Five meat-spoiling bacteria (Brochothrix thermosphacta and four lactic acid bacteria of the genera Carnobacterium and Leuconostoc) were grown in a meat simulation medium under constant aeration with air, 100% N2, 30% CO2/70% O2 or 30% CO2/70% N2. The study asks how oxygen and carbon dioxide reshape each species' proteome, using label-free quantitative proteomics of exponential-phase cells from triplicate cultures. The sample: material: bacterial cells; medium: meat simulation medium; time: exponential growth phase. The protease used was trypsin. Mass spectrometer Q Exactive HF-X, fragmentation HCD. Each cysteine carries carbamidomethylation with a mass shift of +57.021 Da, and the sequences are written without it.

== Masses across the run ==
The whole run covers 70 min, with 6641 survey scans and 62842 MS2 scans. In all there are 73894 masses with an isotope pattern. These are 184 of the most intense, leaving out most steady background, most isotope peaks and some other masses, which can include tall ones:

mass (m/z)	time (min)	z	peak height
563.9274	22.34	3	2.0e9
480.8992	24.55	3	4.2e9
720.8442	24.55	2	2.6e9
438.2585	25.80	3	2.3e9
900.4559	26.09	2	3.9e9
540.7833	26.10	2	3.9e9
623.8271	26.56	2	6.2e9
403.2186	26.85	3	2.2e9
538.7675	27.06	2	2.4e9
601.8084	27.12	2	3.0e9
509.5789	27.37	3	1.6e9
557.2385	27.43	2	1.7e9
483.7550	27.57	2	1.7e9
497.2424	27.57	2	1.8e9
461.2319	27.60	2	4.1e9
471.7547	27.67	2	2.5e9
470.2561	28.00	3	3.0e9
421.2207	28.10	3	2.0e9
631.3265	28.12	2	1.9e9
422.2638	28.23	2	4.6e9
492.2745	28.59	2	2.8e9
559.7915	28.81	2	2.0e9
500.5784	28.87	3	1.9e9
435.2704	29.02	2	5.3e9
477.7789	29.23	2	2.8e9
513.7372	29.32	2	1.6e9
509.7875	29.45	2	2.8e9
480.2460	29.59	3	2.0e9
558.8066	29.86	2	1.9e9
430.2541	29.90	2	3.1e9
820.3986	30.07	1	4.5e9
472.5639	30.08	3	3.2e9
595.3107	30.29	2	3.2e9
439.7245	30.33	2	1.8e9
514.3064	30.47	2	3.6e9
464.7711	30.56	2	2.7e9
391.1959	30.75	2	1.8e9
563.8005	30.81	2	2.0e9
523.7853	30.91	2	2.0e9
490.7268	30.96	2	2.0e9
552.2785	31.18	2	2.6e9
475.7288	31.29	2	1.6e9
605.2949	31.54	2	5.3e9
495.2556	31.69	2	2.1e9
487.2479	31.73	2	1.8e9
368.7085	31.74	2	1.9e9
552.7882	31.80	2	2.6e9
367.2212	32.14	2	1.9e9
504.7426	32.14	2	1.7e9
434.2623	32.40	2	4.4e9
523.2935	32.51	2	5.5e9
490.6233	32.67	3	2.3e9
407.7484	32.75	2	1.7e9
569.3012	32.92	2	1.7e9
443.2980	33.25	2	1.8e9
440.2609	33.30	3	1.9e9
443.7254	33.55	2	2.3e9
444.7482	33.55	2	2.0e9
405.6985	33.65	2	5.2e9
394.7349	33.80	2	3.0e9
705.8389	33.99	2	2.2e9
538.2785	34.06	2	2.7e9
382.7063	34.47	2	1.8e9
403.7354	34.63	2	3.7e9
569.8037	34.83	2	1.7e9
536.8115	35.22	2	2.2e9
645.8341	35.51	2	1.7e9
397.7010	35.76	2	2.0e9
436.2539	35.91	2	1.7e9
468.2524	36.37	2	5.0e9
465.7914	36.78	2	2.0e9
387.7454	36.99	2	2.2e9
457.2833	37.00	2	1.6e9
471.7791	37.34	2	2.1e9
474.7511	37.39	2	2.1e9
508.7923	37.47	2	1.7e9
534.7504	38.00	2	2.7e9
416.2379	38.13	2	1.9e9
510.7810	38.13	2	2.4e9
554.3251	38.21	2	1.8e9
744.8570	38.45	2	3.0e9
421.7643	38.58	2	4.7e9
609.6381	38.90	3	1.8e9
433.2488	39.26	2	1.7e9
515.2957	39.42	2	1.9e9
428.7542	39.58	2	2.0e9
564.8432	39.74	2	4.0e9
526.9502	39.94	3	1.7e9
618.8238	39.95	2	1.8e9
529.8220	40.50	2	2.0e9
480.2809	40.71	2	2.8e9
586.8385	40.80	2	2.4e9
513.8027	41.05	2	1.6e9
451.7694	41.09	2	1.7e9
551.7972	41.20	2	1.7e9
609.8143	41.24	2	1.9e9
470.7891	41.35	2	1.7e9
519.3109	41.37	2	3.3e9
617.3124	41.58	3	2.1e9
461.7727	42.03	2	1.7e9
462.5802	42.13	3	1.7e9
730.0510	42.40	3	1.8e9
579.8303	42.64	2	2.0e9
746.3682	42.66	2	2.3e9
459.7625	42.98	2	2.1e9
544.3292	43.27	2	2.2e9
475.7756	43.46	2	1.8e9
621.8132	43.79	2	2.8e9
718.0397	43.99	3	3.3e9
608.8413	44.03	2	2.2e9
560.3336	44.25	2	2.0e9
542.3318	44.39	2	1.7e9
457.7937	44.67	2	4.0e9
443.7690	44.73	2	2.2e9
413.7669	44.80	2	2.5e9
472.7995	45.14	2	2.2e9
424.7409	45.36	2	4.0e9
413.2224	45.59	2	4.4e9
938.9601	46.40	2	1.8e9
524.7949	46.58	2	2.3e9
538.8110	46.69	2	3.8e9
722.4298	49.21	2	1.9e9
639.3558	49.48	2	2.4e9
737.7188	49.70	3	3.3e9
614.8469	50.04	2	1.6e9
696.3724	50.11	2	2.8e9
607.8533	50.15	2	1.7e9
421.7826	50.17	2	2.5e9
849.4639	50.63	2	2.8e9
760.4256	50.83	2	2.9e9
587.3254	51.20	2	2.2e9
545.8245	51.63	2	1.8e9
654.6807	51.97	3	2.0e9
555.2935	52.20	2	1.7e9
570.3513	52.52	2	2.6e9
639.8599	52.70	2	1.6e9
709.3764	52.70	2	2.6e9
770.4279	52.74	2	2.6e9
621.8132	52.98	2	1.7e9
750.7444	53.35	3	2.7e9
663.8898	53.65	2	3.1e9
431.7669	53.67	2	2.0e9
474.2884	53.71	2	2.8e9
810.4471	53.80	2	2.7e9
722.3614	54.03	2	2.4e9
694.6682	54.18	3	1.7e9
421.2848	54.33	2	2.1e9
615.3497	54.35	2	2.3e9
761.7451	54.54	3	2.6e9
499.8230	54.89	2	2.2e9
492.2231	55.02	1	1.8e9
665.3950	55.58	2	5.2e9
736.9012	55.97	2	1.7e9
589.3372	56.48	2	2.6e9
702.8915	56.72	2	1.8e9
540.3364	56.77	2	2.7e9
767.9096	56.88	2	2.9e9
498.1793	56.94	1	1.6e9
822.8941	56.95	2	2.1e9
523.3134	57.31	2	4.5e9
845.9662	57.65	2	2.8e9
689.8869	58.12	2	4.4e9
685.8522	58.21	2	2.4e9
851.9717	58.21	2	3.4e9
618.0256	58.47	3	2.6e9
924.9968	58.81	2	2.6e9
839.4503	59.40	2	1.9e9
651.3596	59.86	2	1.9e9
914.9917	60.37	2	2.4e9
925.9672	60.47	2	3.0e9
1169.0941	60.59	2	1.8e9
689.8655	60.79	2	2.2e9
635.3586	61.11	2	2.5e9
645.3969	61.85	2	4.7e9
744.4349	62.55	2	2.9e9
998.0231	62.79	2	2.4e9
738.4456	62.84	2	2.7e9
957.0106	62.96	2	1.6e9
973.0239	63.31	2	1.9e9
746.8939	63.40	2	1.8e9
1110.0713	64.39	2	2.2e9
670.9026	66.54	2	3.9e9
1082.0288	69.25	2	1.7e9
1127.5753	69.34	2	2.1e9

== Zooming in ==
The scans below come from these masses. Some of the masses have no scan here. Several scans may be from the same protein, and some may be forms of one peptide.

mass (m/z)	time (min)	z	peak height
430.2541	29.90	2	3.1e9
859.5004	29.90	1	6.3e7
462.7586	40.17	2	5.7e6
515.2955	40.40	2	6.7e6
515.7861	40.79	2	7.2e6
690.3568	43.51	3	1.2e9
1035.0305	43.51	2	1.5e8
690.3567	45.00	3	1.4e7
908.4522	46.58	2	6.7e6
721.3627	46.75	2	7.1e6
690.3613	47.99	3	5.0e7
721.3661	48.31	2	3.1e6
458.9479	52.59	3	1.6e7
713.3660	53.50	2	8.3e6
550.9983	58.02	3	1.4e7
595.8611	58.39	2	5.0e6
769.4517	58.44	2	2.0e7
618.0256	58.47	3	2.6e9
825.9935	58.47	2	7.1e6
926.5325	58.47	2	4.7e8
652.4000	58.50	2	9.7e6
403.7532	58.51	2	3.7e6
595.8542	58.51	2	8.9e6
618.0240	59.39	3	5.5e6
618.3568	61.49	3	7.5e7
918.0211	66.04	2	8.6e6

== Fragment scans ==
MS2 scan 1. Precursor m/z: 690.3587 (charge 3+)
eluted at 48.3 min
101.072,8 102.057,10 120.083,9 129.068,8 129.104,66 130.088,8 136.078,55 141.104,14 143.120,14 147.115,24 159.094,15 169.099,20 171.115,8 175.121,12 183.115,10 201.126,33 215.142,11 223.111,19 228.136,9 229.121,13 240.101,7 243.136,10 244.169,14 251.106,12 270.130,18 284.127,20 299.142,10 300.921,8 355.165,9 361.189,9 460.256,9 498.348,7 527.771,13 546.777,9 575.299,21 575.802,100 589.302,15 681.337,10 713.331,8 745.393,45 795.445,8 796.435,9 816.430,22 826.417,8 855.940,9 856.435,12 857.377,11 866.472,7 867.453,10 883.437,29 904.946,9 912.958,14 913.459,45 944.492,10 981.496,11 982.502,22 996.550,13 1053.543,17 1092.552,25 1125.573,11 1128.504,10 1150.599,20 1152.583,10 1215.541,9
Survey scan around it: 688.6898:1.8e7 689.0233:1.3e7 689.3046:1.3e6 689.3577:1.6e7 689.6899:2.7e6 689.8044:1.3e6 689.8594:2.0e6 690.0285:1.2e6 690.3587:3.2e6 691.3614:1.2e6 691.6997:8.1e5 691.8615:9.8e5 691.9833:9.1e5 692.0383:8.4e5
Ion assignments: y7 = 745.393 | b8 = 883.437 | y8 = 816.430 | y5 = 589.302 | y1 = 175.121 | b10 = 1125.573 | y9 = 944.492 | immonium E = 102.057 | y3 = 361.189 | y4 = 460.256 | b7 = 826.417 | immonium Q = 101.072 | b6 = 713.331
Peptide call: RPNTDELGLEQAGVEVGER [99%]

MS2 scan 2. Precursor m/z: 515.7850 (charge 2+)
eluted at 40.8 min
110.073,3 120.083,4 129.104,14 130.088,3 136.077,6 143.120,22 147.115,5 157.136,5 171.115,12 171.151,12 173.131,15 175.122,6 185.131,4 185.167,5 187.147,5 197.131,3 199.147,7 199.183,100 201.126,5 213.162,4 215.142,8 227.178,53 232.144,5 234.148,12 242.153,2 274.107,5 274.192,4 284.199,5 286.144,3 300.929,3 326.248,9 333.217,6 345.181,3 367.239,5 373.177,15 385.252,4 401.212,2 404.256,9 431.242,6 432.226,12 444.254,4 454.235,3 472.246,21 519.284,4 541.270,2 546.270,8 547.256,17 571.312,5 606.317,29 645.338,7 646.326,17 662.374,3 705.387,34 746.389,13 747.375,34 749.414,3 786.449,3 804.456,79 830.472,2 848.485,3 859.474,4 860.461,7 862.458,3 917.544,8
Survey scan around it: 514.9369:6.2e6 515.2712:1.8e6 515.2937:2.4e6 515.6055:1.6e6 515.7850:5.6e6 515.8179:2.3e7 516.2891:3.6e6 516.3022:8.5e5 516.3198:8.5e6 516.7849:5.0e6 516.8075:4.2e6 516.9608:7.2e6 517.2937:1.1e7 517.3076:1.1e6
Ion assignments: y7 = 747.375 | a2 = 143.120 | y5 = 547.256 | y6 = 646.326 | b2 = 171.115 | y4 = 432.226 | y8 = 860.461 | y1 = 175.122 | y2 = 232.144 | b4-H2O = 367.239 | b3 = 284.199 | b4 = 385.252
Peptide call: GLITVDAQ(+0.98)GR [95%]

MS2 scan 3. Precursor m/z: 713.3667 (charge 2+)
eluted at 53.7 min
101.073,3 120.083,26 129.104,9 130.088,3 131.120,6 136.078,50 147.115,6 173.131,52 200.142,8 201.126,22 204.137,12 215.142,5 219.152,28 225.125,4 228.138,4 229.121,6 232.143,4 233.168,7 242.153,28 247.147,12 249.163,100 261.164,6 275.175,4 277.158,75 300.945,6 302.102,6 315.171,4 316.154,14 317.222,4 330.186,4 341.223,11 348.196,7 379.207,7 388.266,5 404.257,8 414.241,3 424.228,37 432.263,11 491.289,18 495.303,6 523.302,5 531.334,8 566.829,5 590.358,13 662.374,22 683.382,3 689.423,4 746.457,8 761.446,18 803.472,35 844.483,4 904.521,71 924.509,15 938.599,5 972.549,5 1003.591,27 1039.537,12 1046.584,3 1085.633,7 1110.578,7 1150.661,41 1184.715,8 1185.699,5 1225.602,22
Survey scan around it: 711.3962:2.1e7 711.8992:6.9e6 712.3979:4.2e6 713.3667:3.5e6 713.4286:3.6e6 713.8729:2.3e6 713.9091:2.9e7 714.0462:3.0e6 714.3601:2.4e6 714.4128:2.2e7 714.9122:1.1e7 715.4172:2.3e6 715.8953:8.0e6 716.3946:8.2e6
Ion assignments: a2 = 173.131 | immonium Y = 136.078 | y6 = 662.374 | y11 = 1225.602 | b2 = 201.126 | y7 = 761.446 | y8 = 924.509 | b3 = 316.154 | y9 = 1039.537 | y4 = 432.263 | y5 = 531.334 | y10 = 1110.578 | internal DAD = 302.102 | y2 = 232.143
Peptide call: SIDADYVMVTVGR [99%]
Further peaks fit a co-eluting peptide: YIFVTGGVVSSLGK (2+, m/z 713.91): y1 = 147.115 | y2 = 204.137 | b2 = 277.158 | y3 = 317.222 | y4 = 404.257 | b3 = 424.228 | y5 = 491.289 | b4 = 523.302 | y6 = 590.358 | y9 = 803.472 | y10 = 904.521 | y11 = 1003.591 | y12 = 1150.661

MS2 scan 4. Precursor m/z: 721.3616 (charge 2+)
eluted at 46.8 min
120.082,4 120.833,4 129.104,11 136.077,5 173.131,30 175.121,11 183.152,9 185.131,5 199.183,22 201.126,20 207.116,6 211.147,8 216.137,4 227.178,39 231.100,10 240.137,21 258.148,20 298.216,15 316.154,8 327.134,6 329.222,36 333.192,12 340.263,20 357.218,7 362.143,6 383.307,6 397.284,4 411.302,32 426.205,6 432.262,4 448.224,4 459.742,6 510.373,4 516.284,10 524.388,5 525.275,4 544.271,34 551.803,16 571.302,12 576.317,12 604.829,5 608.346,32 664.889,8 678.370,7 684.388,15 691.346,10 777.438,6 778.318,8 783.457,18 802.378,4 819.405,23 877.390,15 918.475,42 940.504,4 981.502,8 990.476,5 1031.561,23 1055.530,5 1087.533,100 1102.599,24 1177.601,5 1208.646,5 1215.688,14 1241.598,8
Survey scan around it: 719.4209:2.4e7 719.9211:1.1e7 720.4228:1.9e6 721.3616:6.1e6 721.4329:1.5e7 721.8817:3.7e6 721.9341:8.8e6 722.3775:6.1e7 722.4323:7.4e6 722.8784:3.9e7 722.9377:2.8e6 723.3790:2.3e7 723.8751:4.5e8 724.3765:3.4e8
Compared with scan 3, the neutral mass is about 15.99 Da heavier. The peaks in common include that scan's b2, b3 and y4. Shifted by that mass: scan 3's y6 to 678.370, y7 to 777.438, y8 to 940.504, y9 to 1055.530, y11 to 1241.598.
Ion assignments: a2 = 173.131 | b2 = 201.126 | y1 = 175.121 | y11 = 1241.598 | b3 = 316.154 | y6 = 678.370 | y7 = 777.438 | immonium Y = 136.077 | y11-CH4SO = 1177.601 | y9 = 1055.530 | y4 = 432.262 | y8 = 940.504
Peptide call: SIDADYVM(+15.99)VTVGR [90%]
Further peaks fit a co-eluting peptide: LLLAIVQDKDSAR (2+, m/z 721.43): b2 = 227.178 | y3 = 333.192 | b3 = 340.263 | b4 = 411.302 | y4 = 448.224 | b5 = 524.388 | y5 = 576.317 | y6 = 691.346 | y7 = 819.405 | y8 = 918.475 | y9 = 1031.561 | y10 = 1102.599 | y11 = 1215.688

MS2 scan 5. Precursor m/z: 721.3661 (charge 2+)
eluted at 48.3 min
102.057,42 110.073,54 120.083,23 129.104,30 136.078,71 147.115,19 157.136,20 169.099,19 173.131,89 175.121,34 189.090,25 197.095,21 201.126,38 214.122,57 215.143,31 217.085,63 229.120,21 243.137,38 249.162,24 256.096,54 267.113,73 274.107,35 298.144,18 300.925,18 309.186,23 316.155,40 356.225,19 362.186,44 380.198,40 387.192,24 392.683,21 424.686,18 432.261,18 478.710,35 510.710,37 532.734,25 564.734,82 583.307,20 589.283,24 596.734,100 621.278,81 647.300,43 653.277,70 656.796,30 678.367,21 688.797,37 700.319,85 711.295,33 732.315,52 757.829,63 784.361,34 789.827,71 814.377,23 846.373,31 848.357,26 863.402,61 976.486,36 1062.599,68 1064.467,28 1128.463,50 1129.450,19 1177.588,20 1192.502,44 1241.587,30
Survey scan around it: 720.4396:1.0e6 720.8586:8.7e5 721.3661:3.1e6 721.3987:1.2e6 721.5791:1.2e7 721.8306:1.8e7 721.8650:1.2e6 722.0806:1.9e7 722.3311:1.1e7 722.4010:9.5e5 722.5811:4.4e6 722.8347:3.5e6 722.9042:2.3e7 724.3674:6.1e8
Same precursor as scan 4, but 2 min later. Shared peaks include that scan's b2, b3, y1, y4, y6 and y11.
Ion assignments: a2 = 173.131 | immonium Y = 136.078 | b3 = 316.155 | b2 = 201.126 | y1 = 175.121 | y11 = 1241.587 | b4 = 387.192 | y6 = 678.367 | y4 = 432.261 | b3-H2O = 298.144
Peptide call: SIDADYVM(+15.99)VTVGR [99%]

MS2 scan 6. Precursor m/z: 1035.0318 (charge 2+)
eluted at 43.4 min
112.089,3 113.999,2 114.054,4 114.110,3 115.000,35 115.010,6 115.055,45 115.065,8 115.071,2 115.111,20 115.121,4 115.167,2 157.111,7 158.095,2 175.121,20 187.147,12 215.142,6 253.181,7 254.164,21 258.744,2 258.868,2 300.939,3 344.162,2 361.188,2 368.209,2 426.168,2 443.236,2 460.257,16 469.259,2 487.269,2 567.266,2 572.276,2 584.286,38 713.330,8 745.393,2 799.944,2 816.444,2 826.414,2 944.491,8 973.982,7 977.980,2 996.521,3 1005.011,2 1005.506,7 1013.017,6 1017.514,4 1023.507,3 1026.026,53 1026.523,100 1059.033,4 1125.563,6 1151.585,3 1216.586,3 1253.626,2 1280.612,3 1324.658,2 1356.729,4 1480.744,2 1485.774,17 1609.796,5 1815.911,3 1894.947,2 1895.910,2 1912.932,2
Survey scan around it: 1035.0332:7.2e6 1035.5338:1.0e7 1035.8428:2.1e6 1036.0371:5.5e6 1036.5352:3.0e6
The same neutral mass as scan 1, in a different charge state, but 5 min earlier. The peaks in common include scan 1's b6, b7, b10, y1, y3, y4, y7 and y9.
Ion assignments: parent-NH3^2 = 1026.523 | parent-H2O^2 = 1026.026 | b5 = 584.286 | b2 = 254.164 | y1 = 175.121 | y14 = 1485.774 | y4 = 460.257 | y9 = 944.491 | b6 = 713.330 | y1-H2O = 157.111 | b10 = 1125.563 | b15 = 1609.796 | y13 = 1356.729 | y17 = 1815.911 | b9 = 996.521 | immonium R-NH3 = 112.089 | b18 = 1894.947 | y3-NH3 = 344.162 | y18-NH3 = 1895.910 | y3 = 361.188 | b12 = 1324.658 | b4 = 469.259 | b14 = 1480.744 | y7 = 745.393 | y18 = 1912.932 | y1-NH3 = 158.095 | b7 = 826.414 | b11 = 1253.626 | b3 = 368.209 | y5-NH3 = 572.276
Peptide call: RPNTDELGLEQAGVEVGER [99%]

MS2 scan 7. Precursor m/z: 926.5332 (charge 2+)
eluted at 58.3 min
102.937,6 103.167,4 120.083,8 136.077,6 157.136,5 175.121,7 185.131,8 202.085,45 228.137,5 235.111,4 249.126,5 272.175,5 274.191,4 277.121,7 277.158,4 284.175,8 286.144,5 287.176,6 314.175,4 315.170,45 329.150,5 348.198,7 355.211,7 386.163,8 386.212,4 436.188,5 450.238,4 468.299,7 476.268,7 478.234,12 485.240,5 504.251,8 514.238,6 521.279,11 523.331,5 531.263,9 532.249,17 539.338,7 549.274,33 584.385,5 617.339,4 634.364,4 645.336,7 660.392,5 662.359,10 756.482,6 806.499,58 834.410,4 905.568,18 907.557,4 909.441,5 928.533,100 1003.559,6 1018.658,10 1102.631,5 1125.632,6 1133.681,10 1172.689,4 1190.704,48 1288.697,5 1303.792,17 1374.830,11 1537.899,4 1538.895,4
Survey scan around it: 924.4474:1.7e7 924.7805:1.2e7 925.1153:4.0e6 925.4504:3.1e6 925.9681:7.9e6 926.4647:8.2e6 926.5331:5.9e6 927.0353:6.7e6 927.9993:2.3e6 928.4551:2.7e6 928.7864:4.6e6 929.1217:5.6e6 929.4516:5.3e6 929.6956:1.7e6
Ion assignments: y8 = 806.499 | y12 = 1190.704 | b2 = 202.085 | b3 = 315.170 | b5 = 549.274 | y9 = 905.568 | b5-NH3 = 532.249 | y13 = 1303.792 | b4 = 478.234 | y14 = 1374.830 | a5 = 521.279 | y10 = 1018.658 | y11 = 1133.681 | b6 = 662.359 | b5-H2O = 531.263 | y2 = 284.175 | internal AI = 185.131 | y5 = 539.338 | y3 = 355.211 | internal IYA = 348.198 | b6-NH3 = 645.336 | y4 = 468.299 | a3 = 287.176 | immonium Y = 136.077 | internal PGLALA = 523.331 | internal NI = 228.137 | internal IGD = 286.144 | internal AI-CO = 157.136 | y15 isotope = 1538.895 | internal YA = 235.111 | internal IY = 277.158 | b8 = 834.410 | y15 = 1537.899 | a4 = 450.238 | a6 = 634.364 | y12-H2O = 1172.689
Peptide call: SNIYAIGDIVPGLALAHK [99%]

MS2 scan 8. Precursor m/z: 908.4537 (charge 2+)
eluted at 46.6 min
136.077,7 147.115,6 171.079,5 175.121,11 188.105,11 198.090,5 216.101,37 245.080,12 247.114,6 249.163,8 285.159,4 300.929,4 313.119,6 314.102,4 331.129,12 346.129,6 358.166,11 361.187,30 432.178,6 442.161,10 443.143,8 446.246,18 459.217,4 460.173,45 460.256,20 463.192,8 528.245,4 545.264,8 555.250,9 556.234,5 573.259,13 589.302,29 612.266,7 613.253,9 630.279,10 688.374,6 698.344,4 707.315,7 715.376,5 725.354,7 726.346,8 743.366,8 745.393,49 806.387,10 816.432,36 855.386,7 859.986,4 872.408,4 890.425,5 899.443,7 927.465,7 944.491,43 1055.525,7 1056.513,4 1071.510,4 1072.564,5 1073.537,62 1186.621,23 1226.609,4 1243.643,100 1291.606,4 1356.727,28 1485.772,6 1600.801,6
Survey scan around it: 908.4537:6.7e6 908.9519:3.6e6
Against scan 6, this peptide measures about 253.16 Da lighter. The peaks in common include scan 6's y1, y3, y4, y7, y9, y13 and y14. Shifted by that mass: scan 6's b4 to 216.101 (b2 here), b5 to 331.129 (b3 here), b6 to 460.173 (b4 here), b7 to 573.259 (b5 here), b9 to 743.366 (b7 here).
Ion assignments: y12 = 1243.643 | y10 = 1073.537 | y7 = 745.393 | b4 = 460.173 | y9 = 944.491 | b2 = 216.101 | y8 = 816.432 | y3 = 361.187 | y5 = 589.302 | y13 = 1356.727 | y11 = 1186.621 | y4 = 460.256 | b5 = 573.259 | b3 = 331.129 | internal DE = 245.080 | internal DEL = 358.166 | y1 = 175.121 | a2 = 188.105 | b6 = 630.279 | b4-H2O = 442.161 | b5-H2O = 555.250 | b6-NH3 = 613.253 | b7-NH3 = 726.346 | b4-NH3 = 443.143 | b7 = 743.366 | a5 = 545.264 | y9-NH3 = 927.465 | y10-H2O = 1055.525 | parent-H2O^2 = 899.443 | b7-H2O = 725.354 | b6-H2O = 612.266 | b8-NH3 = 855.386 | y14 = 1485.772 | a4 = 432.178 | y15 = 1600.801 | y6 = 688.374 | internal TDE = 346.129 | b3-H2O = 313.119 | b5-NH3 = 556.234 | a7 = 715.376 | b2-H2O = 198.090 | b10 = 1071.510 | b8 = 872.408 | internal TDEL = 459.217 | y12-NH3 = 1226.609 | y10-NH3 = 1056.513 | b3-NH3 = 314.102
Peptide call: NTDELGLEQAGVEVGER [99%]

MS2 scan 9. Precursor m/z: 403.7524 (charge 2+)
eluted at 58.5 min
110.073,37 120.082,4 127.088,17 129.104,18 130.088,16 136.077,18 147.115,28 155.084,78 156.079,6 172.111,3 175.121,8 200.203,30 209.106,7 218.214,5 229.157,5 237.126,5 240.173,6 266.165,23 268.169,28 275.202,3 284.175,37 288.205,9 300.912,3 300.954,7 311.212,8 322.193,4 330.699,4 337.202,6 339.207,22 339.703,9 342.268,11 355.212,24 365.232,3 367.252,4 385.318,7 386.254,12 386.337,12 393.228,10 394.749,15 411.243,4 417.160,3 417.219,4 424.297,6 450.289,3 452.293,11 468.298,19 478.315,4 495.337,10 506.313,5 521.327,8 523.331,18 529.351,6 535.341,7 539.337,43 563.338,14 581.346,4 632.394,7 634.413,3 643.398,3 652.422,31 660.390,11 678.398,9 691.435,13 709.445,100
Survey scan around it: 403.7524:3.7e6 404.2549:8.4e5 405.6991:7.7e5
Compared with scan 7, the neutral mass is about 1045.56 Da lighter. Shared peaks include scan 7's y2, y3, y4 and y5.
Ion assignments: y7 = 709.445 | b2 = 155.084 | y5 = 539.337 | y2 = 284.175 | immonium H = 110.073 | y6 = 652.422 | b3 = 268.169 | y1 = 147.115 | y3 = 355.212 | y2-H2O = 266.165 | b4 = 339.207 | y4 = 468.298 | y1-H2O = 129.104 | b6 = 523.331 | a2 = 127.088 | y1-NH3 = 130.088 | parent-H2O^2 = 394.749 | b5 = 452.293 | b7 = 660.390 | internal ALAH = 393.228 | a6 = 495.337 | a4 = 311.212 | internal AH = 209.106 | a7 = 632.394 | a5 = 424.297 | a3 = 240.173 | y3-H2O = 337.202 | internal LAH = 322.193 | b7^2 = 330.699 | y4-H2O = 450.289
Peptide call: PGLALAHK [99%]

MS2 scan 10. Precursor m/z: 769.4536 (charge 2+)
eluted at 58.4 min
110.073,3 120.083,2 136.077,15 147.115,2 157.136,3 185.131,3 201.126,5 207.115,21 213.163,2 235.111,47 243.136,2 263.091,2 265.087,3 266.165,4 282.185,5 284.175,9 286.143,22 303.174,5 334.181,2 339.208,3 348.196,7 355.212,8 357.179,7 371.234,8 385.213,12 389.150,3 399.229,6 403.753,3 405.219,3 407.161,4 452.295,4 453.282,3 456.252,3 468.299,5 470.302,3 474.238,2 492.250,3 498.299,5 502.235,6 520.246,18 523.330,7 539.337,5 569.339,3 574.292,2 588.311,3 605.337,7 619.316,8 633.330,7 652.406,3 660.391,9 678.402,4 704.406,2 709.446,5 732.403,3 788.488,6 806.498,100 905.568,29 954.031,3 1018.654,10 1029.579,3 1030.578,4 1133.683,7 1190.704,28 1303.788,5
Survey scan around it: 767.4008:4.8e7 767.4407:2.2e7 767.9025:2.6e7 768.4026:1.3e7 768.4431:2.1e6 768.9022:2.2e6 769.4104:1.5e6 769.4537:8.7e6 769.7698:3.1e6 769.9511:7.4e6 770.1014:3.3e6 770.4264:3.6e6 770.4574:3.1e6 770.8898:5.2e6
Against scan 7, the neutral mass is about 314.16 Da lighter. The two peak together, so the shorter may have broken off the longer in the ion source. Recurring here: scan 7's y4, y5, y8, y9, y10, y11, y12 and y13. Moved by the same mass: that scan's b5 to 235.111 (b2 here), b6 to 348.196 (b3 here), b8 to 520.246 (b5 here).
Ion assignments: y8 = 806.498 | b2 = 235.111 | y9 = 905.568 | y12 = 1190.704 | internal IGD = 286.143 | a2 = 207.115 | b5 = 520.246 | immonium Y = 136.077 | internal GDIV = 385.213 | y10 = 1018.654 | y2 = 284.175 | y3 = 355.212 | b3 = 348.196 | y11 = 1133.683 | internal AIGD = 357.179 | internal PGLALA = 523.330 | b6 = 633.330 | a6 = 605.337 | b5-H2O = 502.235 | internal IGDI = 399.229 | y5 = 539.337 | y13 = 1303.788 | y4 = 468.299 | y7 = 709.446 | internal PGLAL = 452.295 | y2-H2O = 266.165 | b7 = 732.403 | internal PGLA = 339.208 | y8^2 = 403.753 | immonium H = 110.073 | a5 = 492.250 | b4 = 405.219 | internal AI = 185.131 | internal AI-CO = 157.136 | y1 = 147.115 | internal IV = 213.163 | a7 = 704.406
Peptide call: YAIGDIVPGLALAHK [99%]

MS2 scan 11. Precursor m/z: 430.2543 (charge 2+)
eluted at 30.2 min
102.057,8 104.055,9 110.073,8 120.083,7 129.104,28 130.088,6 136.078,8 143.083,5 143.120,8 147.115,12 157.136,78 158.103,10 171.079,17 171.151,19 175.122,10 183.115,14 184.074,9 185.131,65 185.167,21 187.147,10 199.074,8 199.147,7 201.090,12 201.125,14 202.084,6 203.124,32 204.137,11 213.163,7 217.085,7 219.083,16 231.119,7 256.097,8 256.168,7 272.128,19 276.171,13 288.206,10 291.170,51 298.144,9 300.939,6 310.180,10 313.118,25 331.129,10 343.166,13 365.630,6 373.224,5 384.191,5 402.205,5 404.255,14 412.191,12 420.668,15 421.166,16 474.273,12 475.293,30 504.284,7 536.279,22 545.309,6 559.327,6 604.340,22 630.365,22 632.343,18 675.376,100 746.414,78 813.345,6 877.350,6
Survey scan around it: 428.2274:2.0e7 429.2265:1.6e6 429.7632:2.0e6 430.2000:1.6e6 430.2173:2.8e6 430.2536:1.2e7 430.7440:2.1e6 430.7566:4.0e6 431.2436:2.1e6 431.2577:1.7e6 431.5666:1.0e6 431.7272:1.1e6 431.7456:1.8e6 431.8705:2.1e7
Ion assignments: y7 = 675.376 | y8 = 746.414 | a2 = 157.136 | b2 = 185.131 | y3 = 291.170 | y5 = 475.293 | y1-H2O = 129.104 | y6 = 604.340 | internal AAE = 272.128 | internal IS = 201.125 | y4 = 404.255 | internal IS-H2O = 183.115 | internal AAEA = 343.166 | internal AE = 201.090 | y1 = 147.115 | y2 = 204.137 | immonium E = 102.057 | b3 = 256.168 | y1-NH3 = 130.088 | internal AA = 143.083
Peptide call: IAAEAISGK [99%]

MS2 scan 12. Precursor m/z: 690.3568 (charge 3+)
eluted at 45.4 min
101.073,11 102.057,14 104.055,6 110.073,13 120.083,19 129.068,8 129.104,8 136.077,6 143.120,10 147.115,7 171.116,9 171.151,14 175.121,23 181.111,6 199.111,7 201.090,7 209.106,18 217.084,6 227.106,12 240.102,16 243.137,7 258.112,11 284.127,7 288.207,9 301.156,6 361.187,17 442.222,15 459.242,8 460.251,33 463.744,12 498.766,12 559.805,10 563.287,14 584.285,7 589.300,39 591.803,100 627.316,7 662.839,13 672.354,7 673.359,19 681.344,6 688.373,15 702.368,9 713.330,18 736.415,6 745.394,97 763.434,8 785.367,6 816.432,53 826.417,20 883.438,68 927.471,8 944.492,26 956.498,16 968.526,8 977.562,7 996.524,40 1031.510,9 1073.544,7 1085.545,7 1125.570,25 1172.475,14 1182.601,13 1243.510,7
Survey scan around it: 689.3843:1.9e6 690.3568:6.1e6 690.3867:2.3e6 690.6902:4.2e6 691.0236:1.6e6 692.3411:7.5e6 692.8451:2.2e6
Same neutral mass as scan 6, at another charge, but 2 min later. The peaks in common include that scan's b6, b7, b9, b10, y1, y3, y7 and y9.
Ion assignments: y7 = 745.394 | b8 = 883.438 | y8 = 816.432 | b9 = 996.524 | y5 = 589.300 | y9 = 944.492 | b10 = 1125.570 | y1 = 175.121 | b7 = 826.417 | b6 = 713.330 | y3 = 361.187 | internal EQ-H2O = 240.102 | y6 = 688.373 | b8^2 = 442.222 | immonium E = 102.057 | b10^2 = 563.287 | b12^2 = 662.839 | y9-H2O^2 = 463.744 | b9^2 = 498.766 | immonium Q = 101.073 | internal EQ = 258.112 | internal LG-CO = 143.120 | internal LG = 171.116 | y9-NH3 = 927.471 | a9 = 968.526 | internal AG = 129.068 | b5 = 584.285 | internal EL = 243.137 | y10 = 1073.544 | b11^2 = 627.316 | internal TD = 217.084
Peptide call: RPNTDELGLEQAGVEVGER [99%]

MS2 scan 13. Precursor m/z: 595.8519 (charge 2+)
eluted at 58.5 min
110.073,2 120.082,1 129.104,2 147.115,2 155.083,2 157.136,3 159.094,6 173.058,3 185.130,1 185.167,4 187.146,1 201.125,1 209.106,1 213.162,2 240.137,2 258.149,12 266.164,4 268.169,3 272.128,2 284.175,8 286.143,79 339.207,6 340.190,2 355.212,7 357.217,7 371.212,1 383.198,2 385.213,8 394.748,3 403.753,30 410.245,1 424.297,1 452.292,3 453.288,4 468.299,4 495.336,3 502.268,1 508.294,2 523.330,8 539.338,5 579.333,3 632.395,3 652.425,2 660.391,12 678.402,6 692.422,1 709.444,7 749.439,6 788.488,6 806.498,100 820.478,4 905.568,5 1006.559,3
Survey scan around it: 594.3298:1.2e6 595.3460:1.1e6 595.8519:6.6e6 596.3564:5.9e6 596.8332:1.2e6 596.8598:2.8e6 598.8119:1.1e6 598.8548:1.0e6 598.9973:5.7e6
Compared with scan 10, the neutral mass is about 347.20 Da lighter. Recurring here: scan 10's y2, y3, y4, y5, y7, y8, y8^2 and y9.
Ion assignments: y8 = 806.498 | b3 = 286.143 | y8^2 = 403.753 | a3 = 258.149 | y2 = 284.175 | internal PGLALA = 523.330 | b4 = 385.213 | a4 = 357.217 | y7 = 709.444 | y3 = 355.212 | internal PGLA = 339.207 | y9 = 905.568 | y5 = 539.338 | y9^2 = 453.288 | y4 = 468.299 | internal IV-CO = 185.167 | y2-H2O = 266.164 | internal PGLAL = 452.292 | internal PGL = 268.169 | internal LA-CO = 157.136 | b2 = 173.058 | y1 = 147.115 | internal PG = 155.083 | y6 = 652.425 | y1-H2O = 129.104 | immonium H = 110.073 | internal IV = 213.162 | internal AH = 209.106 | y7-NH3 = 692.422 | internal LA = 185.130
Peptide call: GDIVPGLALAHK [90%]

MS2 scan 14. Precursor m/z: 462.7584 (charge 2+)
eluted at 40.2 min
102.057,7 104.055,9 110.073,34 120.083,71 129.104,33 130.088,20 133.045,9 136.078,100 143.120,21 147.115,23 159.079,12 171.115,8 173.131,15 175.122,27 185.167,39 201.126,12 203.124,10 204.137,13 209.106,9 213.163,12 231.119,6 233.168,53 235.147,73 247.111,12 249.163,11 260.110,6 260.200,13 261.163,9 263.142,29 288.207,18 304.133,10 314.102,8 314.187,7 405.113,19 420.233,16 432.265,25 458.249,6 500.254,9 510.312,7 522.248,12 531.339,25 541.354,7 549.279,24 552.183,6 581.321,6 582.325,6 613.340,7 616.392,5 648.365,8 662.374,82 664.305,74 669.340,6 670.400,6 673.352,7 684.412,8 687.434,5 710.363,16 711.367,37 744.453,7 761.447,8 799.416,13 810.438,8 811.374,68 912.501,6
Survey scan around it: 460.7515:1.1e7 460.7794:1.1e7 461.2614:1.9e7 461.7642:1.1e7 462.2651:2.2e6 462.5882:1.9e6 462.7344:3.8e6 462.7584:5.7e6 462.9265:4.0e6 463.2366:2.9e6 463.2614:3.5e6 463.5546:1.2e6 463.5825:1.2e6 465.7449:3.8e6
Ion assignments: no ion series assigned
Peptide call: no reliable match

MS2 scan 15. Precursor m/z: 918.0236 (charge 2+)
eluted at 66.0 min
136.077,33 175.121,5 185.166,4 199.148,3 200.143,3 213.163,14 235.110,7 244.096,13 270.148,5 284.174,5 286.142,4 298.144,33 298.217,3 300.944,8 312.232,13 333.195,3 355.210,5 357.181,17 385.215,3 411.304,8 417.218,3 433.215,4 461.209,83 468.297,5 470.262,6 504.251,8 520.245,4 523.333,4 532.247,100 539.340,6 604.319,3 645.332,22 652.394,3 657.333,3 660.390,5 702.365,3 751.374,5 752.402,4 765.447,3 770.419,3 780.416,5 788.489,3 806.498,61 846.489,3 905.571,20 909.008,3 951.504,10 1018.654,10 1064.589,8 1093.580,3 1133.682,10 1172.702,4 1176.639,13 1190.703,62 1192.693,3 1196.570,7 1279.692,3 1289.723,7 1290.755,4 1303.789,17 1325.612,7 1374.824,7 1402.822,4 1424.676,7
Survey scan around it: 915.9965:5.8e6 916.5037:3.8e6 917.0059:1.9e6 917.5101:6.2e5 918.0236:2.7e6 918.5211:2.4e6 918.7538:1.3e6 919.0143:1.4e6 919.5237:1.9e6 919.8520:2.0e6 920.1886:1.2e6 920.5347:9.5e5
Relative to scan 7, the neutral mass is about 17.02 Da lighter. The peaks in common include scan 7's y5, y8, y9, y10, y11, y12, y13 and y14. Moved by the same mass: scan 7's b3 to 298.144, b4 to 461.209, b5 to 532.247, b6 to 645.332.
Ion assignments: b5 = 532.247 | b4 = 461.209 | y12 = 1190.703 | y8 = 806.498 | b3 = 298.144 | immonium Y = 136.077 | b6 = 645.332 | y9 = 905.571 | y13 = 1303.789 | internal AIGD = 357.181 | internal IV = 213.163 | y10 = 1018.654 | y11 = 1133.682 | a5 = 504.251 | y14 = 1374.824 | internal YA = 235.110 | y5 = 539.340 | y2 = 284.174 | a3 = 270.148 | y4 = 468.297 | y3 = 355.210 | internal PGLALA = 523.333 | internal IV-CO = 185.166 | internal IGD = 286.142 | y12-H2O = 1172.702 | a4 = 433.215 | y13^2 = 652.394 | internal GDIV = 385.215 | parent-H2O^2 = 909.008 | internal LAL = 298.217
Peptide call: SN(-17.03)IYAIGDIVPGLALAHK [70%]; anything else [30%]

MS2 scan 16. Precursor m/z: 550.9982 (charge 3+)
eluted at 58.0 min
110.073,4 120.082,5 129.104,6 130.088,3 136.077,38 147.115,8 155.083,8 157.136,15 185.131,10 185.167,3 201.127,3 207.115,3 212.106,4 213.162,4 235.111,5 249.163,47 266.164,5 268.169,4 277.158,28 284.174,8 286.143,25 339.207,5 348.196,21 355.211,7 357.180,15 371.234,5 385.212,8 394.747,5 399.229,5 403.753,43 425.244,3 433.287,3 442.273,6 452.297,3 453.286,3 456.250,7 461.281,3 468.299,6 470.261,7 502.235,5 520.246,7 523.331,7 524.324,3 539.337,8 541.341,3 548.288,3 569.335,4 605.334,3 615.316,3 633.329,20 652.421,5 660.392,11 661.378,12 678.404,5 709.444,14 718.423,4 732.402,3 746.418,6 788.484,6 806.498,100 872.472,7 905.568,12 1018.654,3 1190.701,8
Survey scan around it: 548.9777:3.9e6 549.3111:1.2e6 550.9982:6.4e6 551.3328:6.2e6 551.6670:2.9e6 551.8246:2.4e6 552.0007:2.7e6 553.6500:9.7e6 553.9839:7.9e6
Relative to scan 10, the neutral mass is about 113.08 Da heavier. Shared peaks include scan 10's y4, y5, y7, y8, y8^2, y9, y10 and y12. Shifted by that mass: scan 10's b2 to 348.196 (b3 here), b3 to 461.281 (b4 here), b5 to 633.329 (b6 here), b6 to 746.418 (b7 here).
Ion assignments: y8 = 806.498 | a2 = 249.163 | y8^2 = 403.753 | immonium Y = 136.077 | b2 = 277.158 | internal IGD = 286.143 | b3 = 348.196 | b6 = 633.329 | internal AI-CO = 157.136 | internal AIGD = 357.180 | y7 = 709.444 | y9 = 905.568 | internal AI = 185.131 | y12 = 1190.701 | y2 = 284.174 | y5 = 539.337 | internal GDIV = 385.212 | internal PG = 155.083 | y1 = 147.115 | internal PGLALA = 523.331 | y3 = 355.211 | b7 = 746.418 | y4 = 468.299 | y1-H2O = 129.104 | internal IGDI = 399.229 | internal YA = 235.111 | internal PGLA = 339.207 | y6 = 652.421 | y2-H2O = 266.164 | immonium H = 110.073 | internal PGL = 268.169 | internal IV = 213.162 | a7 = 718.423 | y9^2 = 453.286 | y1-NH3 = 130.088 | b4 = 461.281 | internal IV-CO = 185.167 | a4 = 433.287 | a6 = 605.334 | b6-H2O = 615.316 | y10 = 1018.654 | internal DIVP = 425.244 | internal YA-CO = 207.115
Peptide call: IYAIGDIVPGLALAHK [99%]

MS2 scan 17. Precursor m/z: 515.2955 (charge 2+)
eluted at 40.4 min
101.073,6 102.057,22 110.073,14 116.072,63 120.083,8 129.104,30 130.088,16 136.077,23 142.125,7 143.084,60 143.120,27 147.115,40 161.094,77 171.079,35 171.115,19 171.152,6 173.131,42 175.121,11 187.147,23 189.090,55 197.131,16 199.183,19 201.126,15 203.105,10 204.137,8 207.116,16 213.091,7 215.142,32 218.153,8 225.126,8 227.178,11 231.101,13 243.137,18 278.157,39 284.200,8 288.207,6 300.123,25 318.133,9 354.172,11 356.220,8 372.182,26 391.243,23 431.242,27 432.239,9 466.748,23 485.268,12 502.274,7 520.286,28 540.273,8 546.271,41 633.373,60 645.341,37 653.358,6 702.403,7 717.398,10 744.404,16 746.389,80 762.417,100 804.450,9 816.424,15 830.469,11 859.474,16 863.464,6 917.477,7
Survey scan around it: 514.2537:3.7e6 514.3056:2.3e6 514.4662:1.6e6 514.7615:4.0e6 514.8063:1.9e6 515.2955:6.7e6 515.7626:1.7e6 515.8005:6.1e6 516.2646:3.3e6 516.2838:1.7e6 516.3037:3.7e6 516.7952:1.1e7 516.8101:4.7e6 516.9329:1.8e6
Compared with scan 2, the neutral mass is about 0.98 Da lighter. Shared peaks include that scan's b2, b3 and y1. Shifted by that mass: that scan's y4 to 431.242, y5 to 546.271, y6 to 645.341, y7 to 746.389, y8 to 859.474.
Ion assignments: y7 = 746.389 | y5 = 546.271 | y6 = 645.341 | a2 = 143.120 | y4 = 431.242 | b2 = 171.115 | y8 = 859.474 | y1 = 175.121 | b3 = 284.200 | immonium Q = 101.073
Peptide call: GLITVDAQGR [99%]

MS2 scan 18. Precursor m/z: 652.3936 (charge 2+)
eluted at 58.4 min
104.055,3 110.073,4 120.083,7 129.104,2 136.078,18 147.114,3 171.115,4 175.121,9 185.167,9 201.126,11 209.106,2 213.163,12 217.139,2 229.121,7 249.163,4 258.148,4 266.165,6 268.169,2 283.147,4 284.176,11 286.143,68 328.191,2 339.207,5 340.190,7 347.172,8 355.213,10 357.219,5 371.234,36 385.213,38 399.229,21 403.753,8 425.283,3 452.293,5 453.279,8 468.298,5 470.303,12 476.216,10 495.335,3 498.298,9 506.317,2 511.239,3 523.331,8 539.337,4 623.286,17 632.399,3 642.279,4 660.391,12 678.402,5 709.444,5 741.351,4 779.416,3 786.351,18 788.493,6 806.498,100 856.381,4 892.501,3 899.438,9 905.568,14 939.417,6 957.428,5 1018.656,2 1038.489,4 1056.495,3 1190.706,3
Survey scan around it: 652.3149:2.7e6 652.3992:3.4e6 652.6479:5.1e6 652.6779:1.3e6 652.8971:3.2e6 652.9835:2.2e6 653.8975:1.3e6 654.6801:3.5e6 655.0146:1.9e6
Against scan 13, this peptide measures about 113.08 Da heavier. The two peak together, so the shorter may have broken off the longer in the ion source. Shared peaks include scan 13's y2, y3, y4, y5, y7, y8, y8^2 and y9. Moved by the same mass: that scan's b2 to 286.143 (b3 here), b3 to 399.229 (b4 here), b4 to 498.298 (b5 here).
Ion assignments: y8 = 806.498 | b3 = 286.143 | internal GDIV = 385.213 | a4 = 371.234 | b4 = 399.229 | y9 = 905.568 | a5 = 470.303 | internal IV = 213.163 | y2 = 284.176 | internal DI-CO = 201.126 | y3 = 355.213 | internal IV-CO = 185.167 | b5 = 498.298 | internal PGLALA = 523.331 | y8^2 = 403.753 | internal DI = 229.121 | y2-H2O = 266.165 | y7 = 709.444 | internal PGLAL = 452.293 | internal PGLA = 339.207 | y4 = 468.298 | a3 = 258.148 | y5 = 539.337 | b2 = 171.115 | immonium H = 110.073 | y12 = 1190.706 | y1 = 147.114 | y1-H2O = 129.104 | internal AH = 209.106 | y10 = 1018.656 | internal PGL = 268.169 | internal DIV = 328.191
Peptide call: IGDIVPGLALAHK [90%]

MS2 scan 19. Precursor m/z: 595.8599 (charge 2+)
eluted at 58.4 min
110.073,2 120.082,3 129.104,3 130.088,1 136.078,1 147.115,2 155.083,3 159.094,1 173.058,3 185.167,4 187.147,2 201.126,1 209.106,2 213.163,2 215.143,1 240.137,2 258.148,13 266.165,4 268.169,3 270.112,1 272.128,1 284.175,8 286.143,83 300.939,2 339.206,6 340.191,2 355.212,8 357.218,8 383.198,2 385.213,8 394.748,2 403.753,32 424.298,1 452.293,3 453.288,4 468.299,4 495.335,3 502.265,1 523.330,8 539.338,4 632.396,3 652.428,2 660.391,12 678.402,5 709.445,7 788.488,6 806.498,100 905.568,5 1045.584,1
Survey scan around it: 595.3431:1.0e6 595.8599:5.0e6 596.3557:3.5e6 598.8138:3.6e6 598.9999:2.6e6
Same precursor as scan 13 and at about the same time. Shared peaks include that scan's y4, y5, y6, y7, y8, y8^2, y9 and y9^2.
Ion assignments: y8 = 806.498 | b3 = 286.143 | y8^2 = 403.753 | a3 = 258.148 | a4 = 357.218 | y2 = 284.175 | b4 = 385.213 | internal PGLALA = 523.330 | y3 = 355.212 | y7 = 709.445 | internal PGLA = 339.206 | y9 = 905.568 | y9^2 = 453.288 | y5 = 539.338 | internal IV-CO = 185.167 | y2-H2O = 266.165 | y4 = 468.299 | internal PGLAL = 452.293 | y1-H2O = 129.104 | internal PG = 155.083 | internal PGL = 268.169 | b2 = 173.058 | y1 = 147.115 | y6 = 652.428 | internal AH = 209.106 | immonium H = 110.073 | internal IV = 213.163 | y1-NH3 = 130.088
Peptide call: GDIVPGLALAHK [99%]

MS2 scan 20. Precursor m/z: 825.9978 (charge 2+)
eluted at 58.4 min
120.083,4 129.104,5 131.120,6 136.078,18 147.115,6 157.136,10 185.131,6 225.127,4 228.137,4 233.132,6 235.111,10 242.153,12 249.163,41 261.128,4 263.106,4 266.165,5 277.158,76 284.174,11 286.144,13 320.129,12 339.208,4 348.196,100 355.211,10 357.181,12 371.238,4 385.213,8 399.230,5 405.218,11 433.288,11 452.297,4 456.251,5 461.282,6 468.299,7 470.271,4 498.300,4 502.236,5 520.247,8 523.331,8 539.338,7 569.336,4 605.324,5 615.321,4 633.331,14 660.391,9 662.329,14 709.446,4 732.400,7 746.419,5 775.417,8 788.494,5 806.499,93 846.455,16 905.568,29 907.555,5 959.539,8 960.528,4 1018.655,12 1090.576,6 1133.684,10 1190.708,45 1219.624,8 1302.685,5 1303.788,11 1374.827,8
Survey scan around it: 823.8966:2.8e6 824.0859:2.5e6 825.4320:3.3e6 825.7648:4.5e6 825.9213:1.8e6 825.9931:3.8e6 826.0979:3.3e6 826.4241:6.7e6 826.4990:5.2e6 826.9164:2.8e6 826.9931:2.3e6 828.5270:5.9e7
The same neutral mass as scan 16, at another charge and at about the same time. The peaks in common include scan 16's y3, y4, y5, y7, y8, y9, y10 and y12.
Ion assignments: b3 = 348.196 | y8 = 806.499 | b2 = 277.158 | y12 = 1190.708 | a2 = 249.163 | y9 = 905.568 | immonium Y = 136.078 | b6 = 633.331 | internal IGD = 286.144 | internal AIGD = 357.181 | internal AIG = 242.153 | y10 = 1018.655 | y13 = 1303.788 | y2 = 284.174 | internal YAIG = 405.218 | a4 = 433.288 | y3 = 355.211 | internal AI-CO = 157.136 | y11 = 1133.684 | internal YA = 235.111 | y14 = 1374.827 | internal PGLALA = 523.331 | internal GDIV = 385.213 | y4 = 468.299 | y5 = 539.338 | b4 = 461.282 | y1 = 147.115 | internal AI = 185.131 | b7 = 746.419 | y2-H2O = 266.165 | y1-H2O = 129.104 | internal IGDI = 399.230 | y7 = 709.446 | b6-H2O = 615.321 | internal PGLA = 339.208
Peptide call: IYAIGDIVPGLALAHK [99%]

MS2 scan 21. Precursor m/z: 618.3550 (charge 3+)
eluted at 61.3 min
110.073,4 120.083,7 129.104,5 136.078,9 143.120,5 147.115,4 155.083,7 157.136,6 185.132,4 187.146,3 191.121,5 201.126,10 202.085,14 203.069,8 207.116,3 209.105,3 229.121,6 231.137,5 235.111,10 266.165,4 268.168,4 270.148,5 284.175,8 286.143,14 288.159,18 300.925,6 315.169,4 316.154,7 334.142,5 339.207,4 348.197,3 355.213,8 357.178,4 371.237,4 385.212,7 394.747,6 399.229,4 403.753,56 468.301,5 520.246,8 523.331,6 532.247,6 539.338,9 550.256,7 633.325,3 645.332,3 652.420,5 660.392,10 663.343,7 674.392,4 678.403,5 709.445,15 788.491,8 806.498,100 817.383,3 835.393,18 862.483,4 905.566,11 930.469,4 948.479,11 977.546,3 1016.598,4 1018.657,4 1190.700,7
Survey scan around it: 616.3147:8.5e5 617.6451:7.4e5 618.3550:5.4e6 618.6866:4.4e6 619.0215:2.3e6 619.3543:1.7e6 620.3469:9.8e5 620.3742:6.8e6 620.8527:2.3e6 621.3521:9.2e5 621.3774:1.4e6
Relative to scan 7, this peptide measures about 0.99 Da heavier. Recurring here: that scan's y2, y3, y4, y5, y8, y9, y10 and y12. Moved by the same mass: scan 7's b3 to 316.154, b5 to 550.256, b6 to 663.343, b8 to 835.393.
Ion assignments: y8 = 806.498 | y8^2 = 403.753 | a3 = 288.159 | b8 = 835.393 | y7 = 709.445 | internal IGD = 286.143 | y9 = 905.566 | b9 = 948.479 | internal N(+0.98)I-CO = 201.126 | internal YA = 235.111 | immonium Y = 136.078 | y5 = 539.338 | y2 = 284.175 | b2 = 203.069 | y3 = 355.213 | b3 = 316.154 | internal PG = 155.083 | b6 = 663.343 | b5 = 550.256 | y12 = 1190.700 | internal GDIV = 385.212 | internal PGLALA = 523.331 | b5-H2O = 532.247 | internal N(+0.98)I = 229.121 | internal AI-CO = 157.136 | y6 = 652.420 | y4 = 468.301 | y1-H2O = 129.104 | internal AI = 185.132 | y1 = 147.115 | internal PGLA = 339.207 | internal AIGD = 357.178 | immonium H = 110.073 | internal PGL = 268.168 | y10 = 1018.657 | b9-H2O = 930.469 | y2-H2O = 266.165 | internal IGDI = 399.229 | internal IYA = 348.197 | internal YA-CO = 207.116 | internal AH = 209.105 | b8-H2O = 817.383 | b6-H2O = 645.332
Peptide call: SN(+0.98)IYAIGDIVPGLALAHK [90%]

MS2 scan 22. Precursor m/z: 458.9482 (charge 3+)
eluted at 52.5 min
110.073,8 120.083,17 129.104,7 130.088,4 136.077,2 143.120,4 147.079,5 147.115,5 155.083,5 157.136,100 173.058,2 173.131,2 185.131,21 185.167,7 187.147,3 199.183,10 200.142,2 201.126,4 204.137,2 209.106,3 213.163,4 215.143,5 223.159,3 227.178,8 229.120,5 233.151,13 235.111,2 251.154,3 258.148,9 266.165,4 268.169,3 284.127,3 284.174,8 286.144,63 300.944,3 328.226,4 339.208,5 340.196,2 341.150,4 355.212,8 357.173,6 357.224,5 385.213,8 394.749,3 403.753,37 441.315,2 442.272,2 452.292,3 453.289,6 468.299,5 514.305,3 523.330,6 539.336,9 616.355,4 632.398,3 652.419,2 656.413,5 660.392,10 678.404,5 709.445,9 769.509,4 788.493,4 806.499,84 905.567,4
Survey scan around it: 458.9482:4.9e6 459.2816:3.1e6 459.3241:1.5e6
Compared with scan 18, the neutral mass is about 71.05 Da heavier. Recurring here: that scan's y2, y3, y4, y5, y7, y8, y8^2 and y9.
Ion assignments: a2 = 157.136 | y8 = 806.499 | internal IGD = 286.144 | y8^2 = 403.753 | b2 = 185.131 | y7 = 709.445 | y5 = 539.336 | immonium H = 110.073 | y3 = 355.212 | internal GDIV = 385.213 | y2 = 284.174 | y1-H2O = 129.104 | internal IV-CO = 185.167 | y9^2 = 453.289 | internal PGLALA = 523.330 | y4 = 468.299 | internal PGLA = 339.208 | internal PG = 155.083 | internal DI = 229.120 | y1 = 147.115 | y2-H2O = 266.165 | y9 = 905.567 | internal DI-CO = 201.126 | y1-NH3 = 130.088 | internal IV = 213.163 | internal PGL = 268.169 | internal AH = 209.106 | internal PGLAL = 452.292 | y6 = 652.419 | internal GD = 173.058
Peptide call: AIGDIVPGLALAHK [99%]

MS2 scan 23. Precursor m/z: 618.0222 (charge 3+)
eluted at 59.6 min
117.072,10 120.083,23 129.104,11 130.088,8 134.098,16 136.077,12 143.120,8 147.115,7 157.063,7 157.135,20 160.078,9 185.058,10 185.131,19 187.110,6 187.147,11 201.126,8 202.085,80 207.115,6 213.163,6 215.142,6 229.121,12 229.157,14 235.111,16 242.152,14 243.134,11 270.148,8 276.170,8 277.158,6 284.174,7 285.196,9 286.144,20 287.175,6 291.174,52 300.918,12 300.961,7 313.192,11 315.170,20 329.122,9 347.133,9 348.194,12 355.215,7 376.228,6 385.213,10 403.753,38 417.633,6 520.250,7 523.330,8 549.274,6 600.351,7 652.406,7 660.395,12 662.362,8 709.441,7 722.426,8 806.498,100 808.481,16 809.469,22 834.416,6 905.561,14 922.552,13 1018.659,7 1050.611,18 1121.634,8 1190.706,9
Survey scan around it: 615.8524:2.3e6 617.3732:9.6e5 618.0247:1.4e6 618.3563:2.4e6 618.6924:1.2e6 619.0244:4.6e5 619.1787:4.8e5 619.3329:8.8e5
Same neutral mass as scan 7, in a different charge state. The peaks in common include that scan's b6, b8, y2, y3, y8, y9, y10 and y12.
Ion assignments: y8 = 806.498 | b2 = 202.085 | y8^2 = 403.753 | internal AI-CO = 157.135 | internal IGD = 286.144 | b3 = 315.170 | internal AI = 185.131 | internal YA = 235.111 | y9 = 905.561 | internal AIG = 242.152 | internal IYA = 348.194 | internal DI = 229.121 | immonium Y = 136.077 | y1-H2O = 129.104 | internal GDIV = 385.213 | b2-NH3 = 185.058 | y12 = 1190.706 | y1-NH3 = 130.088 | b6 = 662.362 | internal DI-CO = 201.126 | internal PGLALA = 523.330 | y7 = 709.441 | y3 = 355.215 | y2 = 284.174 | y6 = 652.406 | y10 = 1018.659 | y1 = 147.115 | b5 = 549.274 | b8 = 834.416 | internal YA-CO = 207.115 | internal IV = 213.163 | internal IY = 277.158 | a3 = 287.175
Peptide call: SNIYAIGDIVPGLALAHK [99%]

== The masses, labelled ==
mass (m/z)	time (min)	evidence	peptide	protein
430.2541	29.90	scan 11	IAAEAISGK	lpdA
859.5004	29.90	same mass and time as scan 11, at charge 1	IAAEAISGK	lpdA
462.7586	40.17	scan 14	no label	-
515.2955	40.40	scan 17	GLITVDAQGR	lpdA
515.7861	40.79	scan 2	GLITVDAQ(+0.98)GR	lpdA
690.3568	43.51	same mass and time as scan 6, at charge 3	RPNTDELGLEQAGVEVGER	lpdA
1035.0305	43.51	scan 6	RPNTDELGLEQAGVEVGER	lpdA
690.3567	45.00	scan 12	RPNTDELGLEQAGVEVGER	lpdA
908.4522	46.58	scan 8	NTDELGLEQAGVEVGER	lpdA
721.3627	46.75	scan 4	SIDADYVM(+15.99)VTVGR	lpdA
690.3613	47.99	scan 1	RPNTDELGLEQAGVEVGER	lpdA
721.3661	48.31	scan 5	SIDADYVM(+15.99)VTVGR	lpdA
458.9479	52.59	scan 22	AIGDIVPGLALAHK	lpdA
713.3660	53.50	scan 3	SIDADYVMVTVGR	lpdA
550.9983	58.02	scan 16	IYAIGDIVPGLALAHK	lpdA
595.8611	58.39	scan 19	GDIVPGLALAHK	lpdA
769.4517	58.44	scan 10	YAIGDIVPGLALAHK	lpdA
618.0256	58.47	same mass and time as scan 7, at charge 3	SNIYAIGDIVPGLALAHK	lpdA
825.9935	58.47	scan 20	IYAIGDIVPGLALAHK	lpdA
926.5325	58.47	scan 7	SNIYAIGDIVPGLALAHK	lpdA
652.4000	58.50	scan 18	IGDIVPGLALAHK	lpdA
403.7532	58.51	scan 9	PGLALAHK	lpdA
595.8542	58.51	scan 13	GDIVPGLALAHK	lpdA
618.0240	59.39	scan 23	SNIYAIGDIVPGLALAHK	lpdA
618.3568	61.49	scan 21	SN(+0.98)IYAIGDIVPGLALAHK	lpdA
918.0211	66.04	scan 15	SN(-17.03)IYAIGDIVPGLALAHK (uncertain)	lpdA, if the peptide is right

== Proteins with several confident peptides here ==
- Scans 1, 2, 3, 4, 5, 6, 7, 8, 9, 10, 11, 12, 13, 16, 17, 18, 19, 20, 21, 22 and 23: 12 peptides of Dihydrolipoyl dehydrogenase (lpdA, A0AAW9K3A7). These scans cover residues 263-304, 308-325 and 332-340 of its 468 residues. Scan 15 may belong here too.